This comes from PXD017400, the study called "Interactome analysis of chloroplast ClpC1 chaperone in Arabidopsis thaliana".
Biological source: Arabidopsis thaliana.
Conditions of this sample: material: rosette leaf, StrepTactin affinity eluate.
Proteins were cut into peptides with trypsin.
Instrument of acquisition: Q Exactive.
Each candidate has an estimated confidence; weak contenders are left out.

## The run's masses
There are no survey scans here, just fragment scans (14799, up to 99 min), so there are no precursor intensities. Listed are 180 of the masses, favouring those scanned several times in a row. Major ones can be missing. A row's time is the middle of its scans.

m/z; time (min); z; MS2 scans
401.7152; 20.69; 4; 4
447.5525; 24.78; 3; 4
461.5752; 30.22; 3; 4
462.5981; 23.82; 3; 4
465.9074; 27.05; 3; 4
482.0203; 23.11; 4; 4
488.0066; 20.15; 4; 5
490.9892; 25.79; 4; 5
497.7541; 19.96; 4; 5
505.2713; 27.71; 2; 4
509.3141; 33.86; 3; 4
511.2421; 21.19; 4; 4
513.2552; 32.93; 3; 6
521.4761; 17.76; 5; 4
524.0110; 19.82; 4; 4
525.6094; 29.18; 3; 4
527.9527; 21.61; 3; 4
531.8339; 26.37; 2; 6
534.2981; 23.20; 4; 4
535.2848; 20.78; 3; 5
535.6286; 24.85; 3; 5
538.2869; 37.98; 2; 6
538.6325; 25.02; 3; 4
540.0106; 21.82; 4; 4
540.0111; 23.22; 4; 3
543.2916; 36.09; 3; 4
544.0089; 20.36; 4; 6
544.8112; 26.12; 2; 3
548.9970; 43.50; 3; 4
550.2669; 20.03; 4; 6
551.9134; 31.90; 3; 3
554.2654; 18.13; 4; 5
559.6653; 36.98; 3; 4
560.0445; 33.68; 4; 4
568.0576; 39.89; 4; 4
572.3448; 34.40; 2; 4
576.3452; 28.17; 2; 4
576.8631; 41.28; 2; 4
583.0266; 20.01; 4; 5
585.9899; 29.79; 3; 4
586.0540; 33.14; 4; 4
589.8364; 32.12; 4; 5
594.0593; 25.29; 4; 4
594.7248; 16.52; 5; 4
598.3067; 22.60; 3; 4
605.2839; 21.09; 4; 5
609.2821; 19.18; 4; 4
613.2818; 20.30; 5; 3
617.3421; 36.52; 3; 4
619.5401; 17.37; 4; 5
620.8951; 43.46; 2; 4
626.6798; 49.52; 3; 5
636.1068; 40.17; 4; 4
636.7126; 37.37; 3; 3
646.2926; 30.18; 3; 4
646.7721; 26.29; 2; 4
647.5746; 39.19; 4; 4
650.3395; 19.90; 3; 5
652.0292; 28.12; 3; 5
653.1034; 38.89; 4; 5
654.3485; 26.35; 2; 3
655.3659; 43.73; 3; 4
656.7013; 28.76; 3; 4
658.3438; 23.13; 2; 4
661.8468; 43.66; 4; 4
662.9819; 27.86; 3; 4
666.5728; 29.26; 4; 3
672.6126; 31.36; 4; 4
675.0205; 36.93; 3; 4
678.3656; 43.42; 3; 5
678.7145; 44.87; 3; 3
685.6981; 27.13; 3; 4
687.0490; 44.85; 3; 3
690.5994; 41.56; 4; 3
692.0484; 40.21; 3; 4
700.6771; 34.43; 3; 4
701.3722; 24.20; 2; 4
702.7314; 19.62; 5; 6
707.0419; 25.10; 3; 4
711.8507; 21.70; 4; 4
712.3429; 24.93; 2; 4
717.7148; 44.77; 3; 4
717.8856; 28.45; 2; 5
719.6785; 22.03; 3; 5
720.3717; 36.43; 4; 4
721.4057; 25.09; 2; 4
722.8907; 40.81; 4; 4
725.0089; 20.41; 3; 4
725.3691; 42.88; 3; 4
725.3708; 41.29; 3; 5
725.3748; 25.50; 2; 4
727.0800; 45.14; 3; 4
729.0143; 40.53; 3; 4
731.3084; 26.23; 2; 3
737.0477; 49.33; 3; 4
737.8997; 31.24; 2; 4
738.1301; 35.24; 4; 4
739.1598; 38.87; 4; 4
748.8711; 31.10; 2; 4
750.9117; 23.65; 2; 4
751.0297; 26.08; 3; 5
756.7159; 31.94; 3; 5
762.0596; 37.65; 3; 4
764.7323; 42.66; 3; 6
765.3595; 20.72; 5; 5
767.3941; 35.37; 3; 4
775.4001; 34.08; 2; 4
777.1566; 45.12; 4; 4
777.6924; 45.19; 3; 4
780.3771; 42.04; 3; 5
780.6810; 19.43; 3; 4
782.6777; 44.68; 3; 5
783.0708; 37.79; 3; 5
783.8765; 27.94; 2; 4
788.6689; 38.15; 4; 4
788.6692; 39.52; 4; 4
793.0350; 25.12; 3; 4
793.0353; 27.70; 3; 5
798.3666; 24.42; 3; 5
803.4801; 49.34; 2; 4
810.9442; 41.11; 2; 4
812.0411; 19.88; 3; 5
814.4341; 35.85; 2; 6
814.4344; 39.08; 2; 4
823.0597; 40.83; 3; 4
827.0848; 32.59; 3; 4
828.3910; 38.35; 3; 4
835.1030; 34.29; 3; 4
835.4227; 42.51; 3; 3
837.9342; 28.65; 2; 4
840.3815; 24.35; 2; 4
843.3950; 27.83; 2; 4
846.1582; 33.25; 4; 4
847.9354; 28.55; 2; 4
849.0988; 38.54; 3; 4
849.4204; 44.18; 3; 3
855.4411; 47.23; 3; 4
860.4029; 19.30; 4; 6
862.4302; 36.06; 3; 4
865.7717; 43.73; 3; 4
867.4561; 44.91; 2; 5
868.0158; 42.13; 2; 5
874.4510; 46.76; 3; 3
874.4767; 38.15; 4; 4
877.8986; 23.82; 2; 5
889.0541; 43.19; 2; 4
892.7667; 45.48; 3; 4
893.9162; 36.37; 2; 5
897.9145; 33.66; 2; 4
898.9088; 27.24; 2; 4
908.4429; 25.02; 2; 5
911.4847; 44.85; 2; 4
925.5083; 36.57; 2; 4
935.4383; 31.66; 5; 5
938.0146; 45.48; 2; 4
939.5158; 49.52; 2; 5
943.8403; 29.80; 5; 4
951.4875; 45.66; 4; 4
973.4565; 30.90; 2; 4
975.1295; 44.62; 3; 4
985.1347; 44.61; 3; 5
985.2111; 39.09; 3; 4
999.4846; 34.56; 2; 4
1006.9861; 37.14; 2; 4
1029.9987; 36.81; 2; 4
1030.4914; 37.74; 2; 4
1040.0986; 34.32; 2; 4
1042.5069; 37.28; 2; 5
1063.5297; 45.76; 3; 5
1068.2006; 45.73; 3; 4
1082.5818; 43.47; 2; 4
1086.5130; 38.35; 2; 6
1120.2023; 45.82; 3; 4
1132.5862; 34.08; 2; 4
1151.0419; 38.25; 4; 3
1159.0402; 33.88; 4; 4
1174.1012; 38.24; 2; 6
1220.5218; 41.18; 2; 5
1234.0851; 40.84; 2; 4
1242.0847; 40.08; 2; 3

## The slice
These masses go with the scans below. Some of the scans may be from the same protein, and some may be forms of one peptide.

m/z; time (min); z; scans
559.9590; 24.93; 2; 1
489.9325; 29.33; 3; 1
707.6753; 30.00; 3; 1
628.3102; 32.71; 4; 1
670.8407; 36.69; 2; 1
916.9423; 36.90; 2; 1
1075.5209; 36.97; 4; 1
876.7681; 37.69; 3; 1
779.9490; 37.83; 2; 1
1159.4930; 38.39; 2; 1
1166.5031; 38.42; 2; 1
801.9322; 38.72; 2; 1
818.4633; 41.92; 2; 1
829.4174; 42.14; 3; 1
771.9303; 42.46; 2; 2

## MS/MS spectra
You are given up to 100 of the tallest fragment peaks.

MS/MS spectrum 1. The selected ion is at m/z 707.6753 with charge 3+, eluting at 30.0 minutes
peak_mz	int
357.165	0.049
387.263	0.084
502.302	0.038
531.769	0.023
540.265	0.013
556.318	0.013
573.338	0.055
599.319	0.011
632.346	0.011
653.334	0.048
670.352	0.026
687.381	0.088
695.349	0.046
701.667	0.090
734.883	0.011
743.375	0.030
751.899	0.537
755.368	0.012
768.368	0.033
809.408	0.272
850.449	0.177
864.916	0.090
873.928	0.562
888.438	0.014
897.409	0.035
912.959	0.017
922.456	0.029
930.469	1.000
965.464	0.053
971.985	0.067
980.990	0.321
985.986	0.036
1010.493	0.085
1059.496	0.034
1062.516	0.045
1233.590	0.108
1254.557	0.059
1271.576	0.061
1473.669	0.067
Peaks accounted for: 502.302 -> y4 | 573.338 -> y5 +A | 687.381 -> y6 +N | 850.449 -> y7 +Y | 965.464 -> y8 +D | 1062.516 -> y9 +P | 531.769 -> y9++ | 1233.590 -> y12 +GGG | 695.349 -> y13++ +R | 751.899 -> y14++ +L | 809.408 -> y15++ +D | 873.928 -> y16++ +E | 930.469 -> y17++ +L | 980.990 -> y18++ +T | 888.438 -> b7 | 1059.496 -> b10 +GGG | 1271.576 -> b12 +PD | 556.318 -> y5-NH3 | 670.352 -> y6-NH3 | 743.375 -> y14-NH3++ | 864.916 -> y16-H2O++ | 971.985 -> y18-H2O++ | 357.165 -> b3-H2O | 1254.557 -> b12-NH3 | 701.667 -> prec-H2O+++
Matches:
- C[Carbamidomethyl]TLEDLRGGGPDYNADVLR (0.99)
From: Anthranilate phosphoribosyltransferase, chloroplastic (PAT1, Q02166)

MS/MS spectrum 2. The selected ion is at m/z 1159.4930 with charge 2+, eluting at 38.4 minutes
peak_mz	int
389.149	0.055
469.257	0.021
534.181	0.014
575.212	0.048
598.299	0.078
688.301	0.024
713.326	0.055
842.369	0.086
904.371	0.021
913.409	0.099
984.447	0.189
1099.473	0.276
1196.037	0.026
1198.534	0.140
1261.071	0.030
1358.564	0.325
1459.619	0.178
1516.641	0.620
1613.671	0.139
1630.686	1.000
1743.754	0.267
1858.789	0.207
Peaks accounted for: 469.257 -> y3 +FFR | 598.299 -> y4 +E | 713.326 -> y5 +D | 842.369 -> y6 +E | 913.409 -> y7 +A | 984.447 -> y8 +A | 1099.473 -> y9 +D | 1198.534 -> y10 +V | 1358.564 -> y11 +C[Carbamidomethyl] | 1459.619 -> y12 +T | 1516.641 -> y13 +G | 1630.686 -> y14 +N | 1743.754 -> y15 +I | 1858.789 -> y16 +D | 575.212 -> b5 | 688.301 -> b6 +I | 1613.671 -> y14-NH3 | 389.149 -> int. IC[Carbamidomethyl]D
Matches:
- GEIC[Carbamidomethyl]DINGTC[Carbamidomethyl]VDAAEDEFFR (0.99)
From: ATP synthase gamma chain 1, chloroplastic (ATPC1, Q01908)

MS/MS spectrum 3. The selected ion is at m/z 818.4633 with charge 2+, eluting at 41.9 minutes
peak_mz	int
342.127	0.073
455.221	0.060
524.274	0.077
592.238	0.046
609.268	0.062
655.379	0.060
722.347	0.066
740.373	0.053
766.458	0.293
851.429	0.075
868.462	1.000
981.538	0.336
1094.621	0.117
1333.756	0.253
Peaks accounted for: 868.462 -> y7 | 981.538 -> y8 +I | 1094.621 -> y9 +L | 655.379 -> b6 | 851.429 -> y7-NH3 | 524.274 -> b5-H2O | 609.268 -> int. PSYNF | 722.347 -> int. PSYNFL
Matches:
- SLVNQLIPSYNFLK (0.60)
- anything else (0.40)
From: hypothetical protein (At5g07900, A0A178URH7), if the peptide is right

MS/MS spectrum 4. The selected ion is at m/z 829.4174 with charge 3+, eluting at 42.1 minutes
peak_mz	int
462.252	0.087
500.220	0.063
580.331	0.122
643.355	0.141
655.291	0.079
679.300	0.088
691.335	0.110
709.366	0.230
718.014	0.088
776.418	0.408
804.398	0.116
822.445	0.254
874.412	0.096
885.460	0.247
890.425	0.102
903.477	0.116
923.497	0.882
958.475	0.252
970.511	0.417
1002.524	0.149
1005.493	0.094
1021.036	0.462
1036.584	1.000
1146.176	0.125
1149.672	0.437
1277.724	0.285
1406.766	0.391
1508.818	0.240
Peaks accounted for: 709.366 -> y5 | 822.445 -> y6 +L | 923.497 -> y7 +T | 462.252 -> y7++ | 1036.584 -> y8 +I | 1149.672 -> y9 +I | 1277.724 -> y10 +Q | 1406.766 -> y11 +E | 885.460 -> y14++ +DFT | 970.511 -> y16++ +GL | 1021.036 -> y17++ +T
Matches:
- MANETGLDFTEQIITLENKYR (0.99)
From: Acetyl-coenzyme A carboxylase carboxyl transferase subunit alpha, chloroplastic (CAC3, Q9LD43)

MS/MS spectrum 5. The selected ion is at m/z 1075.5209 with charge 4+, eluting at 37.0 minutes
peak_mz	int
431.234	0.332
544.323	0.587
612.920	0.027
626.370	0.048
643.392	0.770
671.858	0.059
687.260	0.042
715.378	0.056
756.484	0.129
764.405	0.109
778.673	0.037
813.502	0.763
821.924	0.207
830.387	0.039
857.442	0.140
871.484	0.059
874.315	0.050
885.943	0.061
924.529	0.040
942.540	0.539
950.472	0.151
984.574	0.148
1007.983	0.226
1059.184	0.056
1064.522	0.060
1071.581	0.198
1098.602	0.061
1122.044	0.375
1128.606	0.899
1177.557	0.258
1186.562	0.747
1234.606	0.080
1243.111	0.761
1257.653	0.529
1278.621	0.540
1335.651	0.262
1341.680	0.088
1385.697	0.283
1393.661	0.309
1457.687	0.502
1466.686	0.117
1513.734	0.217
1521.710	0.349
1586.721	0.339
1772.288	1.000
Peaks accounted for: 431.234 -> y3 +QQR | 544.323 -> y4 +L | 643.392 -> y5 +V | 756.484 -> y6 +I | 813.502 -> y7 +G | 942.540 -> y8 +E | 1071.581 -> y9 +E | 1128.606 -> y10 +G | 1257.653 -> y11 +E | 1385.697 -> y12 +Q | 871.484 -> b8 | 984.574 -> b9 +L | 1098.602 -> b10 +N | 1341.680 -> b12 +NE | 764.405 -> b14++ +SV | 821.924 -> b15++ +D | 857.442 -> b16++ +A | 885.943 -> b17++ +G | 950.472 -> b18++ +E | 1007.983 -> b19++ +D | 1064.522 -> b20++ +L | 1122.044 -> b21++ +D | 1186.562 -> b22++ +E | 1243.111 -> b23++ +I | 1278.621 -> b24++ +A | 1335.651 -> b25++ +N | 1457.687 -> b27++ +DE | 1521.710 -> b28++ +Q | 1772.288 -> b33++ | 626.370 -> y5-NH3 | 924.529 -> y8-H2O | 1177.557 -> b22-H2O++ | 1234.606 -> b23-NH3++
Matches:
- KKPTESSLLNNESVDAGEDLDEIANDEQEGEEGIVLQQR (0.99)
From: Eukaryotic translation initiation factor 2 subunit beta (EIF2B, Q41969)

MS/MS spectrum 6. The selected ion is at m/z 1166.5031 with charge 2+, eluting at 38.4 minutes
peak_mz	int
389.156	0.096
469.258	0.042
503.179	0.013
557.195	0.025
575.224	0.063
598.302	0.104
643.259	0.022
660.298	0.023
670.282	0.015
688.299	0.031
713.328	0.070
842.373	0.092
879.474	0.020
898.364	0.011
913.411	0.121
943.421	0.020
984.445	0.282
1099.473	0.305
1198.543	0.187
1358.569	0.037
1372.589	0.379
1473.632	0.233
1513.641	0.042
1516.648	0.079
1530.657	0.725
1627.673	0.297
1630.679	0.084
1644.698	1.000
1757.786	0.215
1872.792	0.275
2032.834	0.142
Compared with scan 2, the neutral mass is about 14.02 Da heavier. The peaks in common include that scan's y3, y4, y5, y6, y7, y8, y9 and y10. Moved by the same mass: scan 2's y11 to 1372.589, y12 to 1473.632, y13 to 1530.657, y14 to 1644.698, y15 to 1757.786.
Peaks accounted for: 469.258 -> y3 +FFR | 598.302 -> y4 +E | 713.328 -> y5 +D | 842.373 -> y6 +E | 913.411 -> y7 +A | 984.445 -> y8 +A | 1099.473 -> y9 +D | 1198.543 -> y10 +V | 1372.589 -> y11 +C[Propionamide] | 1473.632 -> y12 +T | 1530.657 -> y13 +G | 1644.698 -> y14 +N | 1757.786 -> y15 +I | 2032.834 -> y17 +C[Carbamidomethyl]D | 688.299 -> b6 | 1513.641 -> y13-NH3 | 1627.673 -> y14-NH3 | 670.282 -> b6-H2O
Matches:
- GEIC[Carbamidomethyl]DINGTC[Propionamide]VDAAEDEFFR (0.90)
From: ATP synthase gamma chain 1, chloroplastic (ATPC1, Q01908)

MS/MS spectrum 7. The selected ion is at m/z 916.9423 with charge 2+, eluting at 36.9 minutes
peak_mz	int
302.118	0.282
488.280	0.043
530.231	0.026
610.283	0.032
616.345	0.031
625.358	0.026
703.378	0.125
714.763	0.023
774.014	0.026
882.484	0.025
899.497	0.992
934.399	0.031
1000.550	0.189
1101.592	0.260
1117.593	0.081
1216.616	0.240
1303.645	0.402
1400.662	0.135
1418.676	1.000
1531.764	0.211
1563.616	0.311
Peaks accounted for: 488.280 -> y4 | 616.345 -> y5 +Q | 703.378 -> y6 +S | 899.497 -> y8 +PV | 1000.550 -> y9 +T | 1101.592 -> y10 +T | 1216.616 -> y11 +D | 1303.645 -> y12 +S | 1418.676 -> y13 +D | 1531.764 -> y14 +I | 302.118 -> b2 +DW | 530.231 -> b4 +ID | 882.484 -> y8-NH3 | 1400.662 -> y13-H2O
Matches:
- DWIDSDTTPVSQALER (0.99)
From: Carbon catabolite repressor protein 4 homolog 3 (CCR4-3, Q9LS39)

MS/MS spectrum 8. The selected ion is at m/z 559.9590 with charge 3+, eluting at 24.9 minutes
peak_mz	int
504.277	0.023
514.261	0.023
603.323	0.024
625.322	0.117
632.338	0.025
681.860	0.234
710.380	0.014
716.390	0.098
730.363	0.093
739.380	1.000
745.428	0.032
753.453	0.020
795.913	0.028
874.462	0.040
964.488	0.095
Peaks accounted for: 603.323 -> y5 | 964.488 -> y8 +PTY | 625.322 -> y10++ +ER | 681.860 -> y11++ +I | 739.380 -> y12++ +D | 795.913 -> y13++ +L | 730.363 -> y12-H2O++ | 514.261 -> int. DIER
Matches:
- SLDIERPTYSNLNR (0.90)
From: Tubulin alpha-1 chain (TUBA1, P11139)

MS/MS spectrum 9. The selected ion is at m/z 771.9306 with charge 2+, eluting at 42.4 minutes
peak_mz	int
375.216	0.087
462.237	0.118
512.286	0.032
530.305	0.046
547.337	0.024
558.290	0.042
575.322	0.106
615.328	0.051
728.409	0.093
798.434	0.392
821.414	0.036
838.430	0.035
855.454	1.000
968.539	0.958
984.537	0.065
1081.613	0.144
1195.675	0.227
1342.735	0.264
Peaks accounted for: 798.434 -> y7 | 855.454 -> y8 +G | 968.539 -> y9 +L | 1195.675 -> y11 +NI | 1342.735 -> y12 +F | 462.237 -> b4 | 575.322 -> b5 +I | 838.430 -> y8-NH3 | 558.290 -> b5-NH3
Matches:
- TVFNILGPMLNPAR (0.90)
From: Anthranilate phosphoribosyltransferase, chloroplastic (PAT1, Q02166)

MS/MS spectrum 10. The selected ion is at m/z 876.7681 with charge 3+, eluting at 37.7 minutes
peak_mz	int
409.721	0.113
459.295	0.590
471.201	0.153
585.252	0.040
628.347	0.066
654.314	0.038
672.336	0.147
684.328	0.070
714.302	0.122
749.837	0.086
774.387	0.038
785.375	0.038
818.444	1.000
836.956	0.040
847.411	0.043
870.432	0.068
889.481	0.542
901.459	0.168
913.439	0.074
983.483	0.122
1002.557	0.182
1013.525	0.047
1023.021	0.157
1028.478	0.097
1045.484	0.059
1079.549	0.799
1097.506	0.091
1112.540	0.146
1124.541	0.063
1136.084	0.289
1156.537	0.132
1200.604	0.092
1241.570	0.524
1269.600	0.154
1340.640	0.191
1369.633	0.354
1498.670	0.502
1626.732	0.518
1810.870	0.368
Peaks accounted for: 459.295 -> y4 | 818.444 -> y7 +PFD | 409.721 -> y7++ | 889.481 -> y8 +A | 1002.557 -> y9 +L | 901.459 -> y15++ | 1079.549 -> y18++ +NEI | 1136.084 -> y19++ +I | 1200.604 -> y20++ +E | 585.252 -> b5 | 714.302 -> b6 +E | 983.483 -> b8 +IR | 1112.540 -> b9 +E | 1241.570 -> b10 +E | 1369.633 -> b11 +Q | 1498.670 -> b12 +E | 749.837 -> b12++ | 1626.732 -> b13 +Q | 1810.870 -> b15 +LA | 1013.525 -> y17-H2O++ | 672.336 -> int. PFDPSK
Matches:
- [Acetyl]-ADEINEIREEQEQLAPFDPSKK (0.99)
From: Eukaryotic translation initiation factor 2 subunit beta (EIF2B, Q41969)

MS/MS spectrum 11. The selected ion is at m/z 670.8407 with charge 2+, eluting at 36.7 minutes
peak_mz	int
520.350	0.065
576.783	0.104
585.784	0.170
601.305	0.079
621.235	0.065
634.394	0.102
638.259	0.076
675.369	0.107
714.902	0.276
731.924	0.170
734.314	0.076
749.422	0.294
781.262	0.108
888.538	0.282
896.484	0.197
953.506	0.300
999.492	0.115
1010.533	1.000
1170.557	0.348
Peaks accounted for: 520.350 -> y4 | 634.394 -> y5 +N | 749.422 -> y6 +N[Deamidated] | 896.484 -> y7 +F | 953.506 -> y8 +G | 1010.533 -> y9 +G | 1170.557 -> y10 +C[Carbamidomethyl] | 585.784 -> y10++
Matches:
- GLC[Carbamidomethyl]GGFN[Deamidated]NFIIK (0.90)
- GLC[Carbamidomethyl]GGFNN[Deamidated]FIIK (0.10)
The doubt is over which residue is modified.
From: ATP synthase gamma chain 1, chloroplastic (ATPC1, Q01908)

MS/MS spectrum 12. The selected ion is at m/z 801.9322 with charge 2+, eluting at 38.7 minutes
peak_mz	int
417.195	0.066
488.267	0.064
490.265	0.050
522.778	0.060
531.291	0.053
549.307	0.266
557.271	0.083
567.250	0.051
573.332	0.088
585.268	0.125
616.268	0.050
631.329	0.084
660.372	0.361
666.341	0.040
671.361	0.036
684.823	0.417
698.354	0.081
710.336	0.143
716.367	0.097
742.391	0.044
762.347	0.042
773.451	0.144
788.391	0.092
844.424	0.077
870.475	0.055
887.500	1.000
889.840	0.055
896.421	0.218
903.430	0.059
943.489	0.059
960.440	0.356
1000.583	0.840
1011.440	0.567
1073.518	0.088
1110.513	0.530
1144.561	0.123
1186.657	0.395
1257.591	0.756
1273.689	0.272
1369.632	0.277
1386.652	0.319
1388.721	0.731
Peaks accounted for: 573.332 -> y5 | 660.372 -> y6 +S | 773.451 -> y7 +I | 887.500 -> y8 +N | 1000.583 -> y9 +I | 1186.657 -> y10 +W | 1273.689 -> y11 +S | 1388.721 -> y12 +D | 417.195 -> b4 | 716.367 -> b6 +WI | 943.489 -> b8 +NI | 1144.561 -> b10 +SN | 870.475 -> y8-NH3 | 742.391 -> y13-H2O++ | 585.268 -> b5-H2O | 698.354 -> b6-H2O
Matches:
- TLDSWINISNLAQK (0.99)
From: Anthranilate phosphoribosyltransferase, chloroplastic (PAT1, Q02166)

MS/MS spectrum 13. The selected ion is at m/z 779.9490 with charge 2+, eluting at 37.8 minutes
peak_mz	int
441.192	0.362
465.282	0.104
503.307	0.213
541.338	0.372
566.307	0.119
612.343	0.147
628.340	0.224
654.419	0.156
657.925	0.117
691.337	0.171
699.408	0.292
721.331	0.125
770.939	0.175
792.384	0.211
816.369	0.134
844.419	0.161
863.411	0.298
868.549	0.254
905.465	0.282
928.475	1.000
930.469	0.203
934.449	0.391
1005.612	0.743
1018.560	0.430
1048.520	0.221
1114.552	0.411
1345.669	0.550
Peaks accounted for: 541.338 -> y5 | 654.419 -> y6 +L | 868.549 -> y8 +TL | 1005.612 -> y9 +H | 503.307 -> y9++ | 441.192 -> b4 | 691.337 -> b6 +IH | 792.384 -> b7 +T | 905.465 -> b8 +L | 1018.560 -> b9 +L | 770.939 -> prec-H2O++ | 465.282 -> int. IHTL
Matches:
- [Formyl]-SEPVIHTLLPLSPK (0.35)
- S[Formyl]EPVIHTLLPLSPK (0.05)
- anything else (0.60)
The doubt is over which residue is modified.
From: ATP synthase gamma chain 1, chloroplastic (ATPC1, Q01908), if the peptide is right

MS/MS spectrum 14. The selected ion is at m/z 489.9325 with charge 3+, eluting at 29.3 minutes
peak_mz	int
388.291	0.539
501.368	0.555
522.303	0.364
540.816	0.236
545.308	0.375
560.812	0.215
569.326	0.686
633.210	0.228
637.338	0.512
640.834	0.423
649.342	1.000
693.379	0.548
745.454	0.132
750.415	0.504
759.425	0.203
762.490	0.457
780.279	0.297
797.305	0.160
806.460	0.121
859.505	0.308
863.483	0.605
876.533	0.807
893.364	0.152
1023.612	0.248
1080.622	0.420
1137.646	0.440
Relative to scan 11, this peptide measures about 127.11 Da heavier. Moved by the same mass, divided by the ion's charge: that scan's y6 to 876.533 (y7 here), y8 to 1080.622 (y9 here), y9 to 1137.646 (y10 here), y10++ to 649.342 (y11++ here).
Peaks accounted for: 388.291 -> y3 +IKK | 762.490 -> y6 +NFI | 876.533 -> y7 +N | 1080.622 -> y9 +GF | 540.816 -> y9++ | 1137.646 -> y10 +G | 569.326 -> y10++ | 649.342 -> y11++ +C[Carbamidomethyl] | 859.505 -> y7-NH3 | 560.812 -> y10-NH3++ | 640.834 -> y11-NH3++
Matches:
- GLC[Carbamidomethyl]GGFNNFIIKK (0.99)
From: ATP synthase gamma chain 1, chloroplastic (ATPC1, Q01908)

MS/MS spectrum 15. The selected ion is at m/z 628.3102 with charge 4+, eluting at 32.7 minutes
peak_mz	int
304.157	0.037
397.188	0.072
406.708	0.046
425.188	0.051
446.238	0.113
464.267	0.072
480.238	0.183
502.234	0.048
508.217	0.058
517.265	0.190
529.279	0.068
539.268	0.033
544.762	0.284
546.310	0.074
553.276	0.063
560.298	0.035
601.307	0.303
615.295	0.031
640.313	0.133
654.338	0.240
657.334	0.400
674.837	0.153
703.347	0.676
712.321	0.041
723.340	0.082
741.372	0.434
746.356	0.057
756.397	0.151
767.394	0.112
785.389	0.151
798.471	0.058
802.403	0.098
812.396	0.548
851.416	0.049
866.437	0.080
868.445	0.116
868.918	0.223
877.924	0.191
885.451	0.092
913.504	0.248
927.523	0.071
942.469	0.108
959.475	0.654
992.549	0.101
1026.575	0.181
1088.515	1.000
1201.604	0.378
Peaks accounted for: 304.157 -> y2 +ER | 446.238 -> y4 +AA | 517.265 -> y5 +A | 654.338 -> y6 +H | 741.372 -> y7 +S | 812.396 -> y8 +A | 406.708 -> y8++ | 959.475 -> y9 +F | 480.238 -> y9++ | 1088.515 -> y10 +E | 544.762 -> y10++ | 1201.604 -> y11 +I | 601.307 -> y11++ | 674.837 -> y12++ +F | 703.347 -> y13++ +G | 877.924 -> y16++ +EGY | 529.279 -> b5 | 657.334 -> b6 +Q | 756.397 -> b7 +V | 885.451 -> b8 +E | 942.469 -> b9 +G | 553.276 -> b10++ +Y | 723.340 -> y7-H2O | 868.918 -> y16-H2O++ | 640.313 -> b6-NH3 | 425.188 -> int. GYGF
Matches:
- NKQTGQVEGYGFIEFASHAAAER (0.99)
From: Polyadenylate-binding protein RBP45B (RBP45B, Q9SAB3)

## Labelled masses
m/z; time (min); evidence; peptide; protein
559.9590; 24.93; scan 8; SLDIERPTYSNLNR; TUBA1
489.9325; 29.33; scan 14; GLC[Carbamidomethyl]GGFNNFIIKK; ATPC1
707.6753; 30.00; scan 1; C[Carbamidomethyl]TLEDLRGGGPDYNADVLR; PAT1
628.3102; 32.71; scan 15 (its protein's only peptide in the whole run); NKQTGQVEGYGFIEFASHAAAER; RBP45B (rests on one peptide)
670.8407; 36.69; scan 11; GLC[Carbamidomethyl]GGFN[Deamidated]NFIIK (site uncertain); ATPC1
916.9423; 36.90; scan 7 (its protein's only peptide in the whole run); DWIDSDTTPVSQALER; CCR4-3 (rests on one peptide)
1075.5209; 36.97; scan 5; KKPTESSLLNNESVDAGEDLDEIANDEQEGEEGIVLQQR; EIF2B
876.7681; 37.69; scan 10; [Acetyl]-ADEINEIREEQEQLAPFDPSKK; EIF2B
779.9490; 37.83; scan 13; [Formyl]-SEPVIHTLLPLSPK (only a guess); ATPC1, if the peptide is right
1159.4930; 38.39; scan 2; GEIC[Carbamidomethyl]DINGTC[Carbamidomethyl]VDAAEDEFFR; ATPC1
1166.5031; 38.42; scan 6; GEIC[Carbamidomethyl]DINGTC[Propionamide]VDAAEDEFFR; ATPC1
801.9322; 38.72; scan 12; TLDSWINISNLAQK; PAT1
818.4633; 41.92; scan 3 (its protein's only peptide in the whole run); SLVNQLIPSYNFLK (uncertain); hypothetical protein (A0A178URH7), if the peptide is right (rests on one peptide)
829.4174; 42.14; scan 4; MANETGLDFTEQIITLENKYR; CAC3
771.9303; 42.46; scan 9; TVFNILGPMLNPAR; PAT1

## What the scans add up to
- Scans 1, 9 and 12: 3 peptides of Anthranilate phosphoribosyltransferase, chloroplastic (PAT1, Q02166). These scans cover residues 277-290, 361-379 and 429-442 of its 444 residues.
- Scans 2, 6, 11 and 14: 3 peptides of ATP synthase gamma chain 1, chloroplastic (ATPC1, Q01908). These scans cover residues 137-149 and 246-265 of its 373 residues. Scan 13 may belong here too.
- Scans 5 and 10: 2 peptides of Eukaryotic translation initiation factor 2 subunit beta (EIF2B, Q41969). These scans cover residues 2-23 and 68-106 of its 268 residues.